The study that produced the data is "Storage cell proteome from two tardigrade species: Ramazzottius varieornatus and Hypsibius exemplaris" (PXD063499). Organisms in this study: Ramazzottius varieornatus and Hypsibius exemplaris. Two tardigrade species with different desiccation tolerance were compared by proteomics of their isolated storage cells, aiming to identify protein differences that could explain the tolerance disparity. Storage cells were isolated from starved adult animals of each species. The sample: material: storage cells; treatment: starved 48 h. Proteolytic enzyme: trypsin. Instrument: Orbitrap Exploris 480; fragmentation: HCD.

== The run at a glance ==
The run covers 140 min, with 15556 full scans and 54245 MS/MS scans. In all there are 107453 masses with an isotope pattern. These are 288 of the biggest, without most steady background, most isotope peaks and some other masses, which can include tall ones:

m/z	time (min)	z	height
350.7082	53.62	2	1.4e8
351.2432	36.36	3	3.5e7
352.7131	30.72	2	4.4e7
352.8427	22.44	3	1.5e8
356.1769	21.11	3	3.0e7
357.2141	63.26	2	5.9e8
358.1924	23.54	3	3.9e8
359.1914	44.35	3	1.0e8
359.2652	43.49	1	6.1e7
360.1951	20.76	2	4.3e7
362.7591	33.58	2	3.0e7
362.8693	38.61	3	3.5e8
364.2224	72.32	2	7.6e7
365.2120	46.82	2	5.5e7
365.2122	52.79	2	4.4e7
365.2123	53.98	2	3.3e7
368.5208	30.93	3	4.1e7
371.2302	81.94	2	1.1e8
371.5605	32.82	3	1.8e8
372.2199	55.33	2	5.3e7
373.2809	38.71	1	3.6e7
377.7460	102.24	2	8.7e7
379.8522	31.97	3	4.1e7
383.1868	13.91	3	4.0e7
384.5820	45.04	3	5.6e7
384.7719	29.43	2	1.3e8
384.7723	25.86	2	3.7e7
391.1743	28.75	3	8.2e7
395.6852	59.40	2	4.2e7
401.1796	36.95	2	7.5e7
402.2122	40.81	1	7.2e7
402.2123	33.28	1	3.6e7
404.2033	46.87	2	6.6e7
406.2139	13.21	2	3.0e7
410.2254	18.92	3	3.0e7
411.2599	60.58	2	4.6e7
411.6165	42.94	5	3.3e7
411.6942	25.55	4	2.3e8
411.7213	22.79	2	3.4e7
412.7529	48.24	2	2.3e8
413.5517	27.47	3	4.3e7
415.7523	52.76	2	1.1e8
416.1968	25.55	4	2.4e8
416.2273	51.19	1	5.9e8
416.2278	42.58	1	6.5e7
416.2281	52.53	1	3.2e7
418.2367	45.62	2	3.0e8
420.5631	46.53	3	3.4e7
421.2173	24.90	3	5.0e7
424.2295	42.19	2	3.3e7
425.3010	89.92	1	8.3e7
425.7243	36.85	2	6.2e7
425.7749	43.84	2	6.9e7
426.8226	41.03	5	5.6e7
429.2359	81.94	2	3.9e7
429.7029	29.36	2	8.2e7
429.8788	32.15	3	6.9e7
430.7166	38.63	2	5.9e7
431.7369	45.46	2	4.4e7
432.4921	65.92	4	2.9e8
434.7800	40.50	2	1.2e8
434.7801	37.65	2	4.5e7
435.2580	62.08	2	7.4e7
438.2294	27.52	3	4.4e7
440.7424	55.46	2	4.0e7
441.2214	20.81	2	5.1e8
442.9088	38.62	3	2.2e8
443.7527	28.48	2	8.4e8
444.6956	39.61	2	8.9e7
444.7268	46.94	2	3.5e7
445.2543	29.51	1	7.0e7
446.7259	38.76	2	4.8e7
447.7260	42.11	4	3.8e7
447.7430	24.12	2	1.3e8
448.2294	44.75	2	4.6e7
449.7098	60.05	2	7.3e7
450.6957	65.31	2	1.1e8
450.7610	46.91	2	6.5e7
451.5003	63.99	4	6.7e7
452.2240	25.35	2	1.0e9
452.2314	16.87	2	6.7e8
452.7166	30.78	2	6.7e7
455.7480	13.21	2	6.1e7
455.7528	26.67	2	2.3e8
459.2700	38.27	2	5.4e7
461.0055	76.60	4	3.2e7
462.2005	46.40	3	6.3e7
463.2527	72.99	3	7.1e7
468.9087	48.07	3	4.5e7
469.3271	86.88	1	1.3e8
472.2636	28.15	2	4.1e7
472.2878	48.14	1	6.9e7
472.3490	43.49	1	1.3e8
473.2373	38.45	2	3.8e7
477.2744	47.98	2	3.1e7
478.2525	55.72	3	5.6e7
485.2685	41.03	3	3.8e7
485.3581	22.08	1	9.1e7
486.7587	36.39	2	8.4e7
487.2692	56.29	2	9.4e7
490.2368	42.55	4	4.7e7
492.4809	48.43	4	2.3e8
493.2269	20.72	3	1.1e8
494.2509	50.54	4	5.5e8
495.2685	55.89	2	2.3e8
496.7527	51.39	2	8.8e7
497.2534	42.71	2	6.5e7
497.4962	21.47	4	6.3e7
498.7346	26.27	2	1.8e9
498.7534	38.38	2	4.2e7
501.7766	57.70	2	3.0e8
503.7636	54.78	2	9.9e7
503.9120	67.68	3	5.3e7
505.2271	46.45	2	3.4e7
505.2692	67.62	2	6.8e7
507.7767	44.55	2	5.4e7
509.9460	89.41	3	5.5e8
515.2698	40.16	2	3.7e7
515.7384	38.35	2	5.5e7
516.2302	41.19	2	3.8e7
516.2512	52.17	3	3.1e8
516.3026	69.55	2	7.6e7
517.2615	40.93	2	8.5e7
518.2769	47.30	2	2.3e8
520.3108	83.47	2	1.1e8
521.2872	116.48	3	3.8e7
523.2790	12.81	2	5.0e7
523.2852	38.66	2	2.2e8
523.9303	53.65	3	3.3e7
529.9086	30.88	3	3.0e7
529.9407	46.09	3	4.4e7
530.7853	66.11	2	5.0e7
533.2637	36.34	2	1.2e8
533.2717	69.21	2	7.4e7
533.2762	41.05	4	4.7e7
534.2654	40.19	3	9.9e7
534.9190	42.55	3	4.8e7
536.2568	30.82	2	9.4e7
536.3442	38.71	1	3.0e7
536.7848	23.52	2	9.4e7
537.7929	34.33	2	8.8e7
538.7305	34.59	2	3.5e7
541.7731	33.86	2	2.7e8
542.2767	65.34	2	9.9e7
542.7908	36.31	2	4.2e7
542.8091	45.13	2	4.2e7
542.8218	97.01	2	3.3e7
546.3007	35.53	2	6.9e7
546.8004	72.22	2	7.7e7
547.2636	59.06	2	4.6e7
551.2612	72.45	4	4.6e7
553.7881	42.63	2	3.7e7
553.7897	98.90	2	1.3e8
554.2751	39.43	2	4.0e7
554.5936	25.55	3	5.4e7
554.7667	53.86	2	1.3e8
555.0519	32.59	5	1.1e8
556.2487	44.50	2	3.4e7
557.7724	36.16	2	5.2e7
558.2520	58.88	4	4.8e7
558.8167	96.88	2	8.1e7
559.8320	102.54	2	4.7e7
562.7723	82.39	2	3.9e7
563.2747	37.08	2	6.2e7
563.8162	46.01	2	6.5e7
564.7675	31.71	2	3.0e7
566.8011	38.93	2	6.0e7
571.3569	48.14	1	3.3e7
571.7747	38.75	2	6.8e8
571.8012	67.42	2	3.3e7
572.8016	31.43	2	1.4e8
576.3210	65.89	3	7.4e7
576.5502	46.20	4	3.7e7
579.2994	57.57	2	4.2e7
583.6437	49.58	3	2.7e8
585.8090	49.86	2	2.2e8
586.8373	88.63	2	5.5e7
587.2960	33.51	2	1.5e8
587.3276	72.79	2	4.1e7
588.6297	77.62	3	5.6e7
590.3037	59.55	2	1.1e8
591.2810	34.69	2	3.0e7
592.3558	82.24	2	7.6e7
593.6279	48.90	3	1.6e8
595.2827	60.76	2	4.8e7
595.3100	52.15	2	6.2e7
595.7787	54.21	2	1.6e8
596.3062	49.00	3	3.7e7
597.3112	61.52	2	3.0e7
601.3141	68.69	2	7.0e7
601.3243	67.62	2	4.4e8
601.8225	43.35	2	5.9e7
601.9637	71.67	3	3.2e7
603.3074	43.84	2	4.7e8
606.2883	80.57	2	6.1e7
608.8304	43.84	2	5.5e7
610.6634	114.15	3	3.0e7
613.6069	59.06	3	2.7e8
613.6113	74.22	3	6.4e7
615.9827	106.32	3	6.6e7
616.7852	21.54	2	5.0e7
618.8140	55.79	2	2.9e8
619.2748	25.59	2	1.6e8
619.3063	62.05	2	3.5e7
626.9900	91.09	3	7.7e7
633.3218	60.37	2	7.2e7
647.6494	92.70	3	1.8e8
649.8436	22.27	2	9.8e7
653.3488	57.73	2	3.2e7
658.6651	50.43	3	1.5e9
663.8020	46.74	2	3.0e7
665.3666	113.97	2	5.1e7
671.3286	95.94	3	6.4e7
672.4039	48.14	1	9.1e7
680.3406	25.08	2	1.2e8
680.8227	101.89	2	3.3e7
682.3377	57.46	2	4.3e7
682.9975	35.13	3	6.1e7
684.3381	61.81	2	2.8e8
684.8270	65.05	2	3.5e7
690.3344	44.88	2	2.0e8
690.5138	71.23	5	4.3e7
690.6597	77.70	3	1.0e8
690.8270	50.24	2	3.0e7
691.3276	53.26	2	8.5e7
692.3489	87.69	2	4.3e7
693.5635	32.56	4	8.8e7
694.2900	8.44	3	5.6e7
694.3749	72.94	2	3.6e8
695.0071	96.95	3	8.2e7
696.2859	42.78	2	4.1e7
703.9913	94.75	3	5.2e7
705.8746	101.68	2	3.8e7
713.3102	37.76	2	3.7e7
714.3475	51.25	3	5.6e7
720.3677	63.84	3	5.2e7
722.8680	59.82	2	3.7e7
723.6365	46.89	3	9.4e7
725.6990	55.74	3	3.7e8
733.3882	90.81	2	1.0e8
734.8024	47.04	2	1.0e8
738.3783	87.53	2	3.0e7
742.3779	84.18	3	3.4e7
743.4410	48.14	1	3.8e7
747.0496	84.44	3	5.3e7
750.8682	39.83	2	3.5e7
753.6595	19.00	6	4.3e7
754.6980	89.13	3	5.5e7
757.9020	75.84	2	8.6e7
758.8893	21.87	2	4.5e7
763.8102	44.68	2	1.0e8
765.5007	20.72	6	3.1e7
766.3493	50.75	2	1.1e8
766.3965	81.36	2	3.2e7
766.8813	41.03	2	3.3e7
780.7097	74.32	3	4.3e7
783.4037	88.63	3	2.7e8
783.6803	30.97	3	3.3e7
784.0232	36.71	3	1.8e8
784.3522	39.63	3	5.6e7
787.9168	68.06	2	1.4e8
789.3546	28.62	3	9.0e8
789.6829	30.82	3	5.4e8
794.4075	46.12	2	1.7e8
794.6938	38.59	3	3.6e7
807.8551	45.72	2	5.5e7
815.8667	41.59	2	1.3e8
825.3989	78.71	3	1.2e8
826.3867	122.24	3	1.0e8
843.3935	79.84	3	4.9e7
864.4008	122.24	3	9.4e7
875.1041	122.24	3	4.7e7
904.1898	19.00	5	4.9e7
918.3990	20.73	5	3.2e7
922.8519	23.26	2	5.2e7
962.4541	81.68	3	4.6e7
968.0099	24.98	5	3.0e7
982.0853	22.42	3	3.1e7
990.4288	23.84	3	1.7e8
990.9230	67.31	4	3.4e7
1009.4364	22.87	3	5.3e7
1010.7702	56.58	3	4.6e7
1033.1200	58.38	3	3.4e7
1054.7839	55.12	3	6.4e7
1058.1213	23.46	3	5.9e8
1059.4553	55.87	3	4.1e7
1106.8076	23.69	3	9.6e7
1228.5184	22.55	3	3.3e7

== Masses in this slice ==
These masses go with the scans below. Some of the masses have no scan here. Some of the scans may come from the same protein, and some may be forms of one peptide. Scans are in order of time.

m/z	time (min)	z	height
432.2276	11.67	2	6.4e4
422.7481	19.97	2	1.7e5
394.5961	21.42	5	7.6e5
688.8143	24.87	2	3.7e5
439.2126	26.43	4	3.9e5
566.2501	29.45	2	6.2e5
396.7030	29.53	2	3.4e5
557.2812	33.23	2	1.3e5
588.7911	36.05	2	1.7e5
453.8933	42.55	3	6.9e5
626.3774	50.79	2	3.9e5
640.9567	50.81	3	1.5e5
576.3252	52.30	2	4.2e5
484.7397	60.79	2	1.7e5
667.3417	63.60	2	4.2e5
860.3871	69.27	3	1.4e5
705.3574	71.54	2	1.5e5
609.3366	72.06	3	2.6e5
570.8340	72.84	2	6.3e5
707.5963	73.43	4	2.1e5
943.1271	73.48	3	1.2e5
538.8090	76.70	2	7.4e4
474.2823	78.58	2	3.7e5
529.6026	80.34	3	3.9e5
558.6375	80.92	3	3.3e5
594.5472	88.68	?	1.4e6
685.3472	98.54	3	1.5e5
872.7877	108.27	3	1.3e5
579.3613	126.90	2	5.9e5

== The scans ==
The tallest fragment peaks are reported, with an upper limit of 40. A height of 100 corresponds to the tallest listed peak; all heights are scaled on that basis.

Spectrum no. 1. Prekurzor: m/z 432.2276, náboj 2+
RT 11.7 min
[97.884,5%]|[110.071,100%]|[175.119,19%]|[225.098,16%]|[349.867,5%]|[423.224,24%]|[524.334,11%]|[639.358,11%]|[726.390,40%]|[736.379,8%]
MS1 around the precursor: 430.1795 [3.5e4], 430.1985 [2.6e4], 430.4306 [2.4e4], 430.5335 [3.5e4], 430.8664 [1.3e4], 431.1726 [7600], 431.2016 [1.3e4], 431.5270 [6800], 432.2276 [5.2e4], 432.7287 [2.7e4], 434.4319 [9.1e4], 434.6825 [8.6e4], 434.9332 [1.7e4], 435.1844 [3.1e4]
Best hit: HSDVLHR (confidence 0.99)
Peak assignments:
* 110.071 = imm H
* 175.119 = y1
* 225.098 = b2
* 423.224 = precursor-H2O 2+
* 524.334 = y4
* 639.358 = y5
* 726.390 = y6

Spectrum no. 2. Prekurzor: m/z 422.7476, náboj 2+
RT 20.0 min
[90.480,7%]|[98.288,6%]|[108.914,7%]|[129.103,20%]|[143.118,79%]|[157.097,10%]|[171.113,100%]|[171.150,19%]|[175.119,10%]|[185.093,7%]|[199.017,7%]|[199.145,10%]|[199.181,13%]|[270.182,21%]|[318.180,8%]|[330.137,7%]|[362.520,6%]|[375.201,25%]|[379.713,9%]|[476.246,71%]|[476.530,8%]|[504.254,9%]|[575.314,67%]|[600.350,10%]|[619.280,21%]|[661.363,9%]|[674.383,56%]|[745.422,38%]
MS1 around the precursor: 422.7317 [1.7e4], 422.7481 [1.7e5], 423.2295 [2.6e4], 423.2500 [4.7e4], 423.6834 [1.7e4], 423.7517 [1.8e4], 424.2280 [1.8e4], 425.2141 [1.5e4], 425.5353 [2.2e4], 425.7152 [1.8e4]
Best hit: VAVVTGGNK (confidence 0.99)
Peak assignments:
* 129.103 = y1-H2O
* 143.118 = a2
* 171.113 = b2
* 171.150 = int VV-CO
* 199.145 = int VV
* 270.182 = b3
* 318.180 = y3
* 375.201 = y4
* 476.246 = y5
* 575.314 = y6
* 674.383 = y7
* 745.422 = y8

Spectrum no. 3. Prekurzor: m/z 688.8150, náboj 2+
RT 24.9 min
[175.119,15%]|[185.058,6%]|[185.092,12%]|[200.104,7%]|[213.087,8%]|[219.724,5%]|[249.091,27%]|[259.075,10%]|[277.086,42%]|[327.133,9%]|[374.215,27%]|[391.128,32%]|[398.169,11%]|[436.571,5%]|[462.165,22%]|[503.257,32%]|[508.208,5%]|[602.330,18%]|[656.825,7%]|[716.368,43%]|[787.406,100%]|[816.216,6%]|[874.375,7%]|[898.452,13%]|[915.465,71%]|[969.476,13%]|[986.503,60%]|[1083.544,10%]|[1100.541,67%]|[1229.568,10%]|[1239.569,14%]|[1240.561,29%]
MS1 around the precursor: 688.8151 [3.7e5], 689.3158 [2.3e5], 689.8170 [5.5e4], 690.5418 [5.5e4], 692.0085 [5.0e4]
Best hit: M[+15.9949]ENAQANVEAQR (confidence 0.99)
Peak assignments:
* 175.119 = y1
* 200.104 = int AQ
* 213.087 = b2-CH4SO
* 249.091 = a2
* 259.075 = b2-H2O
* 277.086 = b2
* 327.133 = b3-CH4SO
* 374.215 = y3
* 391.128 = b3
* 398.169 = b4-CH4SO
* 462.165 = b4
* 503.257 = y4
* 602.330 = y5
* 716.368 = y6
* 787.406 = y7
* 874.375 = b8
* 915.465 = y8
* 969.476 = y9-NH3
* 986.503 = y9
* 1100.541 = y10

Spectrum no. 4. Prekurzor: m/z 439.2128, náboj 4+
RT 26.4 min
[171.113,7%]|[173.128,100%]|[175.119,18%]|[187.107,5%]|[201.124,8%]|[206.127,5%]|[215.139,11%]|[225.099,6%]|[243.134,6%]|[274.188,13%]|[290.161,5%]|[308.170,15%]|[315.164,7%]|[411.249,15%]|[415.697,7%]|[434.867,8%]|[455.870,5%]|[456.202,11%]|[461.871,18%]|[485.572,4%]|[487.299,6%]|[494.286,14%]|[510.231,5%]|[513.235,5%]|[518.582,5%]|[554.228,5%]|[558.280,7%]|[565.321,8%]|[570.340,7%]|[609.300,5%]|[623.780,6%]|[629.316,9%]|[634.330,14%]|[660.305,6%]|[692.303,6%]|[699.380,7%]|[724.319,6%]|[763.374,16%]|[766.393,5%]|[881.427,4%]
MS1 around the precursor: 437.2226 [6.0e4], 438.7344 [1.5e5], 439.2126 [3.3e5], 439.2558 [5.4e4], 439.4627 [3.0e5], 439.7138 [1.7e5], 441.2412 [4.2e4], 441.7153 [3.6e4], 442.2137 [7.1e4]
Best hit: TVAVHSDVDSNAM[+15.9949]HVR (confidence 0.99)
Peak assignments:
* 171.113 = int VA
* 173.128 = a2
* 175.119 = y1
* 201.124 = b2
* 206.127 = y3 2+
* 225.099 = int HS
* 274.188 = y2
* 308.170 = int AVH
* 315.164 = y5 2+
* 411.249 = y3
* 415.697 = y7 2+
* 461.871 = y12 3+
* 494.286 = y4-CH4SO
* 518.582 = y14 3+
* 558.280 = y4
* 565.321 = y5-CH4SO
* 623.780 = y11 2+
* 629.316 = y5
* 660.305 = y12-CH4SO 2+
* 692.303 = y12 2+
* 766.393 = y7-CH4SO
* 881.427 = y8-CH4SO

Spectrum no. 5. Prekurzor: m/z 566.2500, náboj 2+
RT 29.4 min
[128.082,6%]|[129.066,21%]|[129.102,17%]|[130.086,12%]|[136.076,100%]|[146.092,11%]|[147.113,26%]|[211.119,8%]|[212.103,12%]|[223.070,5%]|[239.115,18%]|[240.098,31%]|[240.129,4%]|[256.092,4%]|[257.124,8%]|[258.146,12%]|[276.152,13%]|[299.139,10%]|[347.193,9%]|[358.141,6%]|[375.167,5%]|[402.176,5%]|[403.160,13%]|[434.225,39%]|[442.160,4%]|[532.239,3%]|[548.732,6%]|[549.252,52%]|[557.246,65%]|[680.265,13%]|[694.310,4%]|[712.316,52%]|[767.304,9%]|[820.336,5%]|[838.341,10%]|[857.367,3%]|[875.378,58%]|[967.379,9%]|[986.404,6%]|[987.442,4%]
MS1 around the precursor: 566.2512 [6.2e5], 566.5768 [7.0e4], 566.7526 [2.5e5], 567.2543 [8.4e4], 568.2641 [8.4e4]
Best hit: QQYYDSAEK (confidence 0.99)
Peak assignments:
* 129.102 = y1-H2O
* 130.086 = y1-NH3
* 136.076 = imm Y
* 147.113 = y1
* 239.115 = b2-H2O
* 240.098 = b2-NH3
* 257.124 = b2
* 258.146 = y2-H2O
* 276.152 = y2
* 347.193 = y3
* 402.176 = b3-H2O
* 403.160 = b3-NH3
* 434.225 = y4
* 442.160 = int YYD
* 549.252 = y5
* 557.246 = precursor-H2O 2+
* 680.265 = b5-H2O
* 694.310 = y6-H2O
* 712.316 = y6
* 767.304 = b6-H2O
* 838.341 = b7-H2O
* 857.367 = y7-H2O
* 875.378 = y7
* 967.379 = b8-H2O
* 986.404 = y8-NH3

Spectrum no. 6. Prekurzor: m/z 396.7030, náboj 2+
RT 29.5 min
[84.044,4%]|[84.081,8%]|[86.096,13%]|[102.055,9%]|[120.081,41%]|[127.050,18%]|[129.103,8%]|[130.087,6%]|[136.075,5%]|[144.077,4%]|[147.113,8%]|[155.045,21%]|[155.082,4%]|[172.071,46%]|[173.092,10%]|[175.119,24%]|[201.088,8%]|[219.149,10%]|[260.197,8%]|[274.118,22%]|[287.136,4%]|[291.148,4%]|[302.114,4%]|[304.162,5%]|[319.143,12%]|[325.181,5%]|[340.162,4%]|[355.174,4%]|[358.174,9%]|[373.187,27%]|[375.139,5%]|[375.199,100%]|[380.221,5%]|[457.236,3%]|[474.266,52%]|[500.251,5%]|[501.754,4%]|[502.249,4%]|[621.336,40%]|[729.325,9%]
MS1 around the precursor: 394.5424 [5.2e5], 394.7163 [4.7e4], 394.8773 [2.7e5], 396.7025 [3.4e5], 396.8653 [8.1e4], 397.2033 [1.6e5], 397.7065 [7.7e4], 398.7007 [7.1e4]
Best hit: GNFVAER (confidence 0.99)
Peak assignments:
* 84.044 = imm E-H2O
* 102.055 = imm E
* 120.081 = imm F
* 144.077 = a2
* 155.045 = b2-NH3
* 172.071 = b2
* 173.092 = int AE-CO
* 175.119 = y1
* 201.088 = int AE
* 287.136 = y2-NH3
* 291.148 = a3
* 302.114 = b3-NH3
* 304.162 = y2
* 319.143 = b3
* 358.174 = y3-NH3
* 375.199 = y3
* 457.236 = y4-NH3
* 474.266 = y4
* 621.336 = y5

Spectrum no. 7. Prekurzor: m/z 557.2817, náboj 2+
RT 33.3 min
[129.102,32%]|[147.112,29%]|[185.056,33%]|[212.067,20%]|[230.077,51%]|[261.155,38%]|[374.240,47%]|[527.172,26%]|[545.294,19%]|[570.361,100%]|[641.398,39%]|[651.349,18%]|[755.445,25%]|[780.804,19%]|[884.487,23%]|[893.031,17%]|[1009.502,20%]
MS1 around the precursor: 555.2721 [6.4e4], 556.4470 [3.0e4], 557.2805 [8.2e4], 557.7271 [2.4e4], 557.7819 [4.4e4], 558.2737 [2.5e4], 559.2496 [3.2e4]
Best hit: DNENAPVINK (confidence 0.99)
Peak assignments:
* 129.102 = y1-H2O
* 147.112 = y1
* 212.067 = b2-H2O
* 230.077 = b2
* 261.155 = y2
* 374.240 = y3
* 527.172 = b5-NH3
* 570.361 = y5
* 641.398 = y6
* 755.445 = y7
* 884.487 = y8

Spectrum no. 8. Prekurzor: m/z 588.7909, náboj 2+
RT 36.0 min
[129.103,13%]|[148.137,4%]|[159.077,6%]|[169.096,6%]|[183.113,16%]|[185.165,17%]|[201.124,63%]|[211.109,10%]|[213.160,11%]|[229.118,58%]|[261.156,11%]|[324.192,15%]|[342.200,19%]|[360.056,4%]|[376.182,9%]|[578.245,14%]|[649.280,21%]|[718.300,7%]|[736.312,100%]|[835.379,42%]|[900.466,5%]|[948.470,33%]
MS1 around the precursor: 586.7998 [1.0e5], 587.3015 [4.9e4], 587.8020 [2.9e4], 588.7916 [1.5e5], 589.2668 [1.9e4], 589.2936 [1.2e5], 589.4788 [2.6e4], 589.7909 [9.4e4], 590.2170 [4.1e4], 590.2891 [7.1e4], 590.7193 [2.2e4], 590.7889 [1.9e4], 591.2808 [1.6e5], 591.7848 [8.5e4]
Best hit: EVLVSASDDNK (confidence 0.99)
Peak assignments:
* 129.103 = y1-H2O
* 159.077 = int SA
* 185.165 = int VL-CO
* 201.124 = a2
* 211.109 = b2-H2O
* 213.160 = int VL
* 229.118 = b2
* 261.156 = y2
* 324.192 = b3-H2O
* 342.200 = b3
* 376.182 = y3
* 578.245 = y5
* 649.280 = y6
* 718.300 = y7-H2O
* 736.312 = y7
* 835.379 = y8
* 948.470 = y9

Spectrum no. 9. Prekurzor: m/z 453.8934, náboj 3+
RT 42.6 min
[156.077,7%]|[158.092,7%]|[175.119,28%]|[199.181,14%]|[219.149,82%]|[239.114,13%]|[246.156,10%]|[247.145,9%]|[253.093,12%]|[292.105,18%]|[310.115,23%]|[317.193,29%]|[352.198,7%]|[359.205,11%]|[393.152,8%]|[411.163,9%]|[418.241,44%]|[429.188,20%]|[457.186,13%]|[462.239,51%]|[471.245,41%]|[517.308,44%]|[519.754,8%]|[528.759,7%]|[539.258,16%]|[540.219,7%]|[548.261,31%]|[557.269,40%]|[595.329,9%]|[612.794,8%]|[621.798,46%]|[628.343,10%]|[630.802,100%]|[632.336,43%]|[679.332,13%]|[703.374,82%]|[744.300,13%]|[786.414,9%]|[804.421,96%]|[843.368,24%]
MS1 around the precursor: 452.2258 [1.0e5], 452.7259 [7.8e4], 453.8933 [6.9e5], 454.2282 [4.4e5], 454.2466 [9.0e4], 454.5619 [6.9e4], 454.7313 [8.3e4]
Best hit: VFGDHTADVTAAR (confidence 0.99)
Peak assignments:
* 158.092 = y1-NH3
* 175.119 = y1
* 219.149 = a2
* 239.114 = int HT
* 246.156 = y2
* 247.145 = b2
* 253.093 = int DH
* 310.115 = int GDH
* 317.193 = y3
* 411.163 = int GDHT
* 418.241 = y4
* 457.186 = int FGDH
* 462.239 = y9-H2O 2+
* 471.245 = y9 2+
* 517.308 = y5
* 519.754 = y10-H2O 2+
* 528.759 = y10 2+
* 548.261 = y11-H2O 2+
* 557.269 = y11 2+
* 621.798 = y12-H2O 2+
* 630.802 = y12 2+
* 632.336 = y6
* 703.374 = y7
* 786.414 = y8-H2O
* 804.421 = y8
* 843.368 = b8

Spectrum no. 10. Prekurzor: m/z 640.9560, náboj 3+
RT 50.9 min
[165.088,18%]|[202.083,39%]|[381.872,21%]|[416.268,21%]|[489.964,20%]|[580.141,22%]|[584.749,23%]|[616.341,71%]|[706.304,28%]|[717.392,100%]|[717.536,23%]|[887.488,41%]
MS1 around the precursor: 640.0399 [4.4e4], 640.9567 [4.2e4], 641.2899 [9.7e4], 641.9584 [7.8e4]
Best hit: SNSDENGDNTGLTAEQIR (confidence 0.90)
Peak assignments:
* 202.083 = b2
* 416.268 = y3
* 616.341 = y5
* 717.392 = y6
* 887.488 = y8

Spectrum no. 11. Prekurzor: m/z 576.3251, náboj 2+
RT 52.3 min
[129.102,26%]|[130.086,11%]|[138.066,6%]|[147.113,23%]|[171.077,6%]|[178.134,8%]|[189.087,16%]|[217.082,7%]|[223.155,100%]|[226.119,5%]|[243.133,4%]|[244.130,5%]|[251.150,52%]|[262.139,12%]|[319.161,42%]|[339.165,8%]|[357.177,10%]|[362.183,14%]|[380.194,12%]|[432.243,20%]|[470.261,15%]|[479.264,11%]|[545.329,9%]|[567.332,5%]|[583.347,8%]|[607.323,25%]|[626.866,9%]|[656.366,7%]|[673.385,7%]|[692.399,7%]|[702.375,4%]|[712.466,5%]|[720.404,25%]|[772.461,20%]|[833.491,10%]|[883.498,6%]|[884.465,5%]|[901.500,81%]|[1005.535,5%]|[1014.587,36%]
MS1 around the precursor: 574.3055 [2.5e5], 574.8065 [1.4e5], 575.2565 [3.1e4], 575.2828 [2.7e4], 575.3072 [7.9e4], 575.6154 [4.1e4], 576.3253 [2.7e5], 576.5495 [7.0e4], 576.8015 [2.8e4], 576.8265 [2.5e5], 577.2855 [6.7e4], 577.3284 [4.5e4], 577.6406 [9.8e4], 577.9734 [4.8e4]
Best hit: HIEVQLIGDK (confidence 0.99)
Peak assignments:
* 129.102 = y1-H2O
* 130.086 = y1-NH3
* 147.113 = y1
* 223.155 = a2
* 243.133 = int IE
* 244.130 = y2-H2O
* 251.150 = b2
* 262.139 = y2
* 319.161 = y3
* 339.165 = int EVQ-H2O
* 357.177 = int EVQ
* 362.183 = b3-H2O
* 380.194 = b3
* 432.243 = y4
* 470.261 = int IEVQ
* 479.264 = b4
* 545.329 = y5
* 607.323 = b5
* 656.366 = y6-NH3
* 673.385 = y6
* 720.404 = b6
* 772.461 = y7
* 833.491 = b7
* 883.498 = y8-H2O
* 884.465 = y8-NH3
* 901.500 = y8
* 1005.535 = b9
* 1014.587 = y9

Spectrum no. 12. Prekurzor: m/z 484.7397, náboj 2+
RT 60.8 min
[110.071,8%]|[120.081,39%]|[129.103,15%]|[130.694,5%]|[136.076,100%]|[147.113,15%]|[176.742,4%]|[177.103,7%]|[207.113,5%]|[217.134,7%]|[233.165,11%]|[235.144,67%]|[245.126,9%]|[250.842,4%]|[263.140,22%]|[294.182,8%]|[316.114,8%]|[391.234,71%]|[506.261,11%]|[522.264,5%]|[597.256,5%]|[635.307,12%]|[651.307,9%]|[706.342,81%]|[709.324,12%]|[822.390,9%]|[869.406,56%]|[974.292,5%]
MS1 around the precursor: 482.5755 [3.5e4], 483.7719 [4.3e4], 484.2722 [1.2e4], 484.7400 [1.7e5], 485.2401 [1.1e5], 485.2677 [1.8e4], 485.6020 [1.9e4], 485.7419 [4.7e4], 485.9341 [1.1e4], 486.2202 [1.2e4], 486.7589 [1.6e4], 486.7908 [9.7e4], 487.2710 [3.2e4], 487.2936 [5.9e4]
Best hit: VYAEDPFK (confidence 0.99)
Peak assignments:
* 120.081 = imm F
* 129.103 = y1-H2O
* 136.076 = imm Y
* 147.113 = y1
* 235.144 = a2
* 245.126 = b2-H2O
* 263.140 = b2
* 294.182 = y2
* 316.114 = int AED
* 391.234 = y3
* 506.261 = y4
* 635.307 = y5
* 706.342 = y6
* 869.406 = y7

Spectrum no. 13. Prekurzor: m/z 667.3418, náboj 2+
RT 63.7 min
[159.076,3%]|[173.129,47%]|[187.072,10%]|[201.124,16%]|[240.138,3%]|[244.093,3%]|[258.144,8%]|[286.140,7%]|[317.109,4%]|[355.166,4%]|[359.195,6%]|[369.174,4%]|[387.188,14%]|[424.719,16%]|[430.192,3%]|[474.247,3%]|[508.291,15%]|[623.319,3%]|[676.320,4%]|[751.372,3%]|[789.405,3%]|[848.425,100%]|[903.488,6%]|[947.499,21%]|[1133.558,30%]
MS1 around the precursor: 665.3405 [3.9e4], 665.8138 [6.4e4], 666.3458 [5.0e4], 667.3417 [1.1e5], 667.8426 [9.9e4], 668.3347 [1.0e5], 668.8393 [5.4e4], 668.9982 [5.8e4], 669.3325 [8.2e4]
Best hit: SIGEVPQDGYIR (confidence 0.99)
Peak assignments:
* 159.076 = int GE-CO
* 173.129 = a2
* 187.072 = int GE
* 201.124 = b2
* 240.138 = b3-H2O
* 244.093 = int QD
* 258.144 = b3
* 286.140 = int GEV
* 359.195 = a4
* 369.174 = b4-H2O
* 387.188 = b4
* 424.719 = y7 2+
* 474.247 = y8 2+
* 508.291 = y4
* 623.319 = y5
* 751.372 = y6
* 848.425 = y7
* 947.499 = y8
* 1133.558 = y10

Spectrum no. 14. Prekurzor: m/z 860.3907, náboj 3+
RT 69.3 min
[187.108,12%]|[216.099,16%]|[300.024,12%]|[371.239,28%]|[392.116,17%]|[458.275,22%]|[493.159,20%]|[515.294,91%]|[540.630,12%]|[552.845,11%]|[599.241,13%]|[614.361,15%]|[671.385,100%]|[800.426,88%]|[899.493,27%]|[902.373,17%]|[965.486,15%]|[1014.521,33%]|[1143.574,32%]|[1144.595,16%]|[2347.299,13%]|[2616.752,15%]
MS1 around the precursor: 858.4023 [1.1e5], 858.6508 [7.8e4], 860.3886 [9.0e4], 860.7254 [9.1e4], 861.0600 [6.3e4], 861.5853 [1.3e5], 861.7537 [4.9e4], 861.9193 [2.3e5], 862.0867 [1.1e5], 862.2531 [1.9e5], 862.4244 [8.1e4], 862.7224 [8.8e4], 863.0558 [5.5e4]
Best hit: TNGTGDAGLDGQTTM[+15.9949]EDVEGVGSPVR (confidence 0.90)
Peak assignments:
* 216.099 = b2
* 371.239 = y3
* 458.275 = y4
* 493.159 = int TM[+15.9949]ED
* 515.294 = y5
* 599.241 = b7-H2O
* 614.361 = y6
* 671.385 = y7
* 800.426 = y8
* 899.493 = y9
* 902.373 = b10
* 1014.521 = y10
* 1143.574 = y11

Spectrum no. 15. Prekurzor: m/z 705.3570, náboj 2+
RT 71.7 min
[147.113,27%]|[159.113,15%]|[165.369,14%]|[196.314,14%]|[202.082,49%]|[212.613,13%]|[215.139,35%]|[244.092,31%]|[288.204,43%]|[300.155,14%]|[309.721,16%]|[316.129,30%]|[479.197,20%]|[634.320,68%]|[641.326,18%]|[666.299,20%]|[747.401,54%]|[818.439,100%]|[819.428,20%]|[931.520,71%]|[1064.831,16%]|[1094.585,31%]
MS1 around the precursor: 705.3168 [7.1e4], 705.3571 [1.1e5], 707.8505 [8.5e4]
Best hit: NSNYLAISGSDLR (confidence 0.99)
Peak assignments:
* 202.082 = b2
* 288.204 = y2
* 316.129 = b3
* 479.197 = b4
* 634.320 = y6
* 747.401 = y7
* 818.439 = y8
* 931.520 = y9
* 1094.585 = y10

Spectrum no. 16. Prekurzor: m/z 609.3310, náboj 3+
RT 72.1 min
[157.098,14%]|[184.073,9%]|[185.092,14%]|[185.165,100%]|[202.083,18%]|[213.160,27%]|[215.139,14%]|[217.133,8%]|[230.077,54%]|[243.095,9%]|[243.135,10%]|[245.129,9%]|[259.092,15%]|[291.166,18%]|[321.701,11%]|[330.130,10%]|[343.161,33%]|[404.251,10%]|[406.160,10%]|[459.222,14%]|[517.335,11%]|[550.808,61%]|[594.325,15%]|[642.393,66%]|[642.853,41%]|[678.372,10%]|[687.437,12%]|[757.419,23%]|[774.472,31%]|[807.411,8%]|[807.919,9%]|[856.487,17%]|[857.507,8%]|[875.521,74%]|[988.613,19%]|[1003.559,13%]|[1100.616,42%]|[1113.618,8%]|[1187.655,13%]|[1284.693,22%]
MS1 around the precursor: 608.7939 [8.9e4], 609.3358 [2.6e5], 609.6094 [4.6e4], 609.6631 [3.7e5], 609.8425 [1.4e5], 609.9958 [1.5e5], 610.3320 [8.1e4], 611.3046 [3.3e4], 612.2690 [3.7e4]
Best hit: VIEEAPSPFVDPELRK (confidence 0.99)
Peak assignments:
* 157.098 = int PS-CO
* 185.092 = int PS
* 185.165 = a2
* 213.160 = b2
* 215.139 = int IE-CO
* 217.133 = int PF-CO
* 243.135 = int IE
* 245.129 = int PF
* 259.092 = int EE
* 321.701 = y5 2+
* 330.130 = int EEA
* 459.222 = int PFVD
* 550.808 = y9 2+
* 594.325 = y10 2+
* 642.393 = y5
* 642.853 = y11 2+
* 678.372 = y12 2+
* 757.419 = y6
* 807.411 = y14 2+
* 807.919 = y14 2+ isotope
* 856.487 = y7
* 1003.559 = y8
* 1100.616 = y9
* 1284.693 = y11

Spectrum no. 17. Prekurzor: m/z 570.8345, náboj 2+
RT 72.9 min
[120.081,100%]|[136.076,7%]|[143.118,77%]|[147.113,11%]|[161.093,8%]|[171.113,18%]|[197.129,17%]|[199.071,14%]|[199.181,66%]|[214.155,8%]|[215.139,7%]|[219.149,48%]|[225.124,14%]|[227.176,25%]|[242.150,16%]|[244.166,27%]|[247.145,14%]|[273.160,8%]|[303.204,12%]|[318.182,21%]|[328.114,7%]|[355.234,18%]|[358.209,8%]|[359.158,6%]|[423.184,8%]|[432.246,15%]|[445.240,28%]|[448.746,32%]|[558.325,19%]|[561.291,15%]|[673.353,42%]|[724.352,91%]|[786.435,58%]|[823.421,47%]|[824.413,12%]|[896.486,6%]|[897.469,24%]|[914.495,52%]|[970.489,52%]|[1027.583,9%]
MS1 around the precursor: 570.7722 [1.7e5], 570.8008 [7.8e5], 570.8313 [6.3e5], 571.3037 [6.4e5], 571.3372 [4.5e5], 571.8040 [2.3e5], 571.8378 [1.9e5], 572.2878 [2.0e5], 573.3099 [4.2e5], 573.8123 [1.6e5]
Best hit: LLQLDISNPK (confidence 0.99)
Peak assignments:
* 147.113 = y1
* 199.181 = a2
* 227.176 = b2
* 244.166 = y2
* 355.234 = b3
* 358.209 = y3
* 445.240 = y4
* 448.746 = y8-H2O 2+
* 558.325 = y5
* 673.353 = y6
* 786.435 = y7
* 896.486 = y8-H2O
* 897.469 = y8-NH3
* 914.495 = y8
* 1027.583 = y9
Probable co-eluting peptide: GIFVYEEGVK/2 at m/z 570.80, with b2 171.113, y3 303.204, b3 318.182, y4 432.246, y5 561.291, y6 724.352, y7 823.421, y8 970.489

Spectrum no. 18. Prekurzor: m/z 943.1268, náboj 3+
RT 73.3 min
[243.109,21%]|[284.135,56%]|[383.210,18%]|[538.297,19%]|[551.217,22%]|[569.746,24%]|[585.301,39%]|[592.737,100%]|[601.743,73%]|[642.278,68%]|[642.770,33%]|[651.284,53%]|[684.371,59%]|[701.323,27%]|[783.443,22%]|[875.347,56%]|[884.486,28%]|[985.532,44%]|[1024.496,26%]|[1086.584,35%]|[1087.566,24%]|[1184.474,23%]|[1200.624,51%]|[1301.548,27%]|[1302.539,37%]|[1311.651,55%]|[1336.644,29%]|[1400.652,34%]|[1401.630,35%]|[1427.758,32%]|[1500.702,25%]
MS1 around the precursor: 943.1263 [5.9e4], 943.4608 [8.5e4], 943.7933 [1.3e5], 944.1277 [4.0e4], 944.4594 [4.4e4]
Best hit: SM[+15.9949]M[+15.9949]LHNEPETVVVQNTTTVVTTVHQ (confidence 0.99)
Peak assignments:
* 243.109 = int QN
* 284.135 = y2
* 383.210 = y3
* 551.217 = b9 2+
* 585.301 = y5
* 592.737 = b10-H2O 2+
* 601.743 = b10 2+
* 642.278 = b11-H2O 2+
* 642.770 = b11-NH3 2+
* 651.284 = b11 2+
* 684.371 = y6
* 783.443 = y7
* 875.347 = b7
* 884.486 = y8
* 985.532 = y9
* 1086.584 = y10
* 1184.474 = b10-H2O
* 1200.624 = y11
* 1301.548 = b11
* 1311.651 = y12-NH3
* 1427.758 = y13

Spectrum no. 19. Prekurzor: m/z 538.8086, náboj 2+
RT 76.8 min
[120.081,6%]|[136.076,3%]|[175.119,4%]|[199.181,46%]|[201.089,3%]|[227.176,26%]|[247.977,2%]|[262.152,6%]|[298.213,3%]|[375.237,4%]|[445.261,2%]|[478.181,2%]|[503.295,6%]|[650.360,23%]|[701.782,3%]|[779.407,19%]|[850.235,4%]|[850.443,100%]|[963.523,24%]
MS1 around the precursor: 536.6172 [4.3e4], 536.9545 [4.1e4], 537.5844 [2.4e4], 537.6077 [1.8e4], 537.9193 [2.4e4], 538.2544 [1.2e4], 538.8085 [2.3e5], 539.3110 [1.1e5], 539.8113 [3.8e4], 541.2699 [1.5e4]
Best hit: ILAEFQLSR (confidence 0.99)
Peak assignments:
* 120.081 = imm F
* 175.119 = y1
* 199.181 = a2
* 201.089 = int AE
* 227.176 = b2
* 262.152 = y2
* 298.213 = b3
* 375.237 = y3
* 503.295 = y4
* 650.360 = y5
* 779.407 = y6
* 850.443 = y7
* 963.523 = y8

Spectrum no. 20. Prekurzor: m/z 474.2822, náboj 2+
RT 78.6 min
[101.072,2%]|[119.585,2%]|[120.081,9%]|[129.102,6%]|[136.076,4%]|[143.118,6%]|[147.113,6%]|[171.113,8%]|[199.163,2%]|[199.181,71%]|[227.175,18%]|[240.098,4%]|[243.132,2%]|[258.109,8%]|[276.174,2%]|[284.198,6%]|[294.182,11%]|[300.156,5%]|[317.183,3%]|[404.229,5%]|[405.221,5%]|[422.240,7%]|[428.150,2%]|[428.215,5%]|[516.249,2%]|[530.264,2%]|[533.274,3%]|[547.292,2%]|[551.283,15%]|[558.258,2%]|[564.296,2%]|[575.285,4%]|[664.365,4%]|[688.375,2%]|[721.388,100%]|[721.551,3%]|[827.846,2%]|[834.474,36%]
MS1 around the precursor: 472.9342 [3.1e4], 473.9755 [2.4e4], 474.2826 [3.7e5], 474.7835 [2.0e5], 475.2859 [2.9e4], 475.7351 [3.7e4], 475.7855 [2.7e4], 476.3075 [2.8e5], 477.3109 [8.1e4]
Best hit: ILGIEQFK (confidence 0.99)
Peak assignments:
* 101.072 = imm Q
* 120.081 = imm F
* 129.102 = y1-H2O
* 143.118 = int LG-CO
* 147.113 = y1
* 171.113 = int LG
* 199.181 = a2
* 227.175 = b2
* 240.098 = int EQ-H2O
* 243.132 = int IE
* 258.109 = int EQ
* 284.198 = b3
* 294.182 = y2
* 300.156 = int GIE
* 404.229 = y3-H2O
* 422.240 = y3
* 428.215 = int GIEQ
* 533.274 = y4-H2O
* 551.283 = y4
* 664.365 = y5
* 721.388 = y6
* 834.474 = y7

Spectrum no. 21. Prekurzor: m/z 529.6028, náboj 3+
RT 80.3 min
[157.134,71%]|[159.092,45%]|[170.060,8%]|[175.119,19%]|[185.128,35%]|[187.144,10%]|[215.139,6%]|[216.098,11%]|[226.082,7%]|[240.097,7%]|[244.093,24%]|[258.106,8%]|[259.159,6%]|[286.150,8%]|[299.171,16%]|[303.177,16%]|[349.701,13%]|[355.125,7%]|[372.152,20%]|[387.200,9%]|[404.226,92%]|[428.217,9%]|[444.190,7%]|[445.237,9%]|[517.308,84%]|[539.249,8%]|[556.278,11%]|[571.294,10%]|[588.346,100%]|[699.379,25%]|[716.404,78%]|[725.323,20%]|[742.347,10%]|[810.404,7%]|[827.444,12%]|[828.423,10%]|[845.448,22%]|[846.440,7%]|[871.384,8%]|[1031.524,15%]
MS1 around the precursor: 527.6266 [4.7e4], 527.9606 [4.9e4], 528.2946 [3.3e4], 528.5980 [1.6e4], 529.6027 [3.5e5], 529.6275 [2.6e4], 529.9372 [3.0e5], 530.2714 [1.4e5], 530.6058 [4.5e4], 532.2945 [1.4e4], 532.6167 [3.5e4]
Best hit: ALNEQWEQAITQR (confidence 0.99)
Peak assignments:
* 157.134 = a2
* 159.092 = imm W
* 175.119 = y1
* 185.128 = b2
* 187.144 = int IT-CO
* 215.139 = int IT
* 216.098 = int NE-CO
* 226.082 = int NE-H2O
* 240.097 = int EQ-H2O
* 244.093 = int NE
* 258.106 = int EQ
* 259.159 = y4 2+
* 286.150 = y2-NH3
* 299.171 = b3
* 303.177 = y2
* 349.701 = y6-H2O 2+
* 372.152 = int NEQ
* 387.200 = y3-NH3
* 404.226 = y3
* 428.217 = b4
* 444.190 = int EQW
* 517.308 = y4
* 539.249 = b5-NH3
* 556.278 = b5
* 571.294 = y9-H2O 2+
* 588.346 = y5
* 699.379 = y6-NH3
* 716.404 = y6
* 725.323 = b6-NH3
* 742.347 = b6
* 827.444 = y7-H2O
* 828.423 = y7-NH3
* 845.448 = y7
* 871.384 = b7
* 1031.524 = y8

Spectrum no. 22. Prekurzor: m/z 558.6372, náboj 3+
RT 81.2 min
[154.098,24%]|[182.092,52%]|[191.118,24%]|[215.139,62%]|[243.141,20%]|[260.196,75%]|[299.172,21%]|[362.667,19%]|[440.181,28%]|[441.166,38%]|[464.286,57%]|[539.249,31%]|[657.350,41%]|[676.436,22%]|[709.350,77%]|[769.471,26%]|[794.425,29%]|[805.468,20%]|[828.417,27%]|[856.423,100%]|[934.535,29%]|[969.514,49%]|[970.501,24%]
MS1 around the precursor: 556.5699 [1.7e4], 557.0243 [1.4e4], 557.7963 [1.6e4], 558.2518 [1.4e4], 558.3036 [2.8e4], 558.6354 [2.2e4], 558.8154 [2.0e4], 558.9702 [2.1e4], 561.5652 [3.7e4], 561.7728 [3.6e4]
Best hit: no peptide assigned

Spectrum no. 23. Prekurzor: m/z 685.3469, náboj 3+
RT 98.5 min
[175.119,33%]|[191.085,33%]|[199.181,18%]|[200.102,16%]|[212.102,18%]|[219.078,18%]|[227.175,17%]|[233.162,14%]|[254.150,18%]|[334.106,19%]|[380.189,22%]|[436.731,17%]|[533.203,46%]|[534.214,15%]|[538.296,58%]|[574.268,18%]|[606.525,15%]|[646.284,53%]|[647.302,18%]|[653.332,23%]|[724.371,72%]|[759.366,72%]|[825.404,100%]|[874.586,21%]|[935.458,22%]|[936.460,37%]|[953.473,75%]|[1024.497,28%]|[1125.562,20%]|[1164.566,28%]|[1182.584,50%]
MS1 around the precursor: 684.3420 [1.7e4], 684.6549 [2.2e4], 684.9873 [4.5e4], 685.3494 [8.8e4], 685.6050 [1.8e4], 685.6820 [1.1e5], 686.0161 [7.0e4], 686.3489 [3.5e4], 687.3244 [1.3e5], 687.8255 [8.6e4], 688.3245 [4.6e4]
Best hit: M[+15.9949]ADQAILIGTAQTADSYLR (confidence 0.99)
Peak assignments:
* 175.119 = y1
* 191.085 = a2
* 199.181 = int IL-CO
* 200.102 = int QA
* 219.078 = b2
* 227.175 = int IL
* 334.106 = b3
* 533.203 = b5
* 538.296 = y4
* 646.284 = b6
* 653.332 = y5
* 724.371 = y6
* 759.366 = b7
* 825.404 = y7
* 935.458 = y8-H2O
* 936.460 = y8-NH3
* 953.473 = y8
* 1024.497 = y9
* 1125.562 = y10
* 1164.566 = y11-H2O
* 1182.584 = y11

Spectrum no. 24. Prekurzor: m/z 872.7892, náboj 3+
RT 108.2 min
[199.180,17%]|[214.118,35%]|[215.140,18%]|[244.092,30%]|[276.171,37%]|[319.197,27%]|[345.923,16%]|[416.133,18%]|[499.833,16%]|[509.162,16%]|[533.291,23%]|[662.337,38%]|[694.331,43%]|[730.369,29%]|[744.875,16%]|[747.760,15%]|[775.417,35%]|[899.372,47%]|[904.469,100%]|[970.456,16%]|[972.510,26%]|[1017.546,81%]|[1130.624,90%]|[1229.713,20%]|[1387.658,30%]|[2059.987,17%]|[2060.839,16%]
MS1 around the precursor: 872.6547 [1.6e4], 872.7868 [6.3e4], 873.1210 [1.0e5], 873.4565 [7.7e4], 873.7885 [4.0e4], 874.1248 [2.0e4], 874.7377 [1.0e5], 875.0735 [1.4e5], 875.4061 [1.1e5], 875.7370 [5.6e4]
Best hit: VNFKPGETVGDQDVIIEIEDVATK (confidence 0.90)
Peak assignments:
* 214.118 = b2
* 244.092 = int DQ
* 276.171 = int FK
* 319.197 = y3
* 533.291 = y5
* 662.337 = y6
* 694.331 = b13 2+
* 775.417 = y7
* 904.469 = y8
* 972.510 = b9
* 1017.546 = y9
* 1130.624 = y10
* 1229.713 = y11
* 1387.658 = b13

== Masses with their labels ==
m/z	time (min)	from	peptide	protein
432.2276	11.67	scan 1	HSDVLHR	Stathmin (A0A1D1W6Z7)
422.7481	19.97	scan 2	VAVVTGGNK	carbonyl reductase (NADPH) (A0A1D1V775)
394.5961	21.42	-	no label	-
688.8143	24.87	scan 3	M[+15.9949]ENAQANVEAQR	Stathmin (A0A1D1W6Z7)
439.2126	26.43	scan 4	TVAVHSDVDSNAM[+15.9949]HVR	Propionyl-CoA carboxylase alpha chain, mitochondrial (A0A1D1V9W7)
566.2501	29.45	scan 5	QQYYDSAEK	Stathmin (A0A1D1W6Z7)
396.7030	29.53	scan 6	GNFVAER	carbonyl reductase (NADPH) (A0A1D1V775)
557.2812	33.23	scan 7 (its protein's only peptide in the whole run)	DNENAPVINK	Uncharacterized protein (A0A1D1VKM9) (rests on one peptide)
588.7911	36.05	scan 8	EVLVSASDDNK	Pre-mRNA-processing factor 19 (A0A1D1VQZ9)
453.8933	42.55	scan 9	VFGDHTADVTAAR	Pre-mRNA-processing factor 19 (A0A1D1VQZ9)
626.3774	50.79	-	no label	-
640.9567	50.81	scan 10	SNSDENGDNTGLTAEQIR	Stathmin (A0A1D1W6Z7)
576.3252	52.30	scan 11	HIEVQLIGDK	Propionyl-CoA carboxylase alpha chain, mitochondrial (A0A1D1V9W7)
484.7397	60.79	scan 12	VYAEDPFK	Propionyl-CoA carboxylase alpha chain, mitochondrial (A0A1D1V9W7)
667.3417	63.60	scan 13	SIGEVPQDGYIR	Propionyl-CoA carboxylase alpha chain, mitochondrial (A0A1D1V9W7)
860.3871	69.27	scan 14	TNGTGDAGLDGQTTM[+15.9949]EDVEGVGSPVR	Stathmin (A0A1D1W6Z7)
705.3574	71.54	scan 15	NSNYLAISGSDLR	Pre-mRNA-processing factor 19 (A0A1D1VQZ9)
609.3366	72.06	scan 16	VIEEAPSPFVDPELRK	Propionyl-CoA carboxylase alpha chain, mitochondrial (A0A1D1V9W7)
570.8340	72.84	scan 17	LLQLDISNPK	carbonyl reductase (NADPH) (A0A1D1V775)
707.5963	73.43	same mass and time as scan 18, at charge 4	SM[+15.9949]M[+15.9949]LHNEPETVVVQNTTTVVTTVHQ	Stathmin (A0A1D1W6Z7)
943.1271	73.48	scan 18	SM[+15.9949]M[+15.9949]LHNEPETVVVQNTTTVVTTVHQ	Stathmin (A0A1D1W6Z7)
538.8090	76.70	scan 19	ILAEFQLSR	Pre-mRNA-processing factor 19 (A0A1D1VQZ9)
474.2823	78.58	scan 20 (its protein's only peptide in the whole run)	ILGIEQFK	FAD dependent oxidoreductase domain-containing protein (A0A1D1WAK9) (rests on one peptide)
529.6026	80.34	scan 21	ALNEQWEQAITQR	Stathmin (A0A1D1W6Z7)
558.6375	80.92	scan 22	no label	-
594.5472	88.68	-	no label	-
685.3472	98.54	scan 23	M[+15.9949]ADQAILIGTAQTADSYLR	Propionyl-CoA carboxylase alpha chain, mitochondrial (A0A1D1V9W7)
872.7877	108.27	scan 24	VNFKPGETVGDQDVIIEIEDVATK	Propionyl-CoA carboxylase alpha chain, mitochondrial (A0A1D1V9W7)
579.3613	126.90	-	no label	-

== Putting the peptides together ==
- Scans 1, 3, 5, 10, 14, 18 and 21: 7 peptides of Stathmin (RvY_18753-1, A0A1D1W6Z7). These scans cover residues 4-29, 60-77, 127-138, 152-158, 220-241 and 247-271 of its 271 residues.
- Scans 2, 6 and 17: 3 peptides of carbonyl reductase (NADPH) (RvY_07438, A0A1D1V775). These scans cover residues 8-16, 62-71 and 270-276 of its 285 residues.
- Scans 4, 11, 12, 13, 16, 23 and 24: 7 peptides of Propionyl-CoA carboxylase alpha chain, mitochondrial (RvY_07229-1, A0A1D1V9W7). These scans cover residues 78-112, 258-267, 288-303, 389-396, 416-427 and 709-732 of its 747 residues.
- Scans 8, 9, 15 and 19: 4 peptides of Pre-mRNA-processing factor 19 (RvY_14355-1, A0A1D1VQZ9). These scans cover residues 254-262, 276-286, 454-466 and 483-495 of its 518 residues.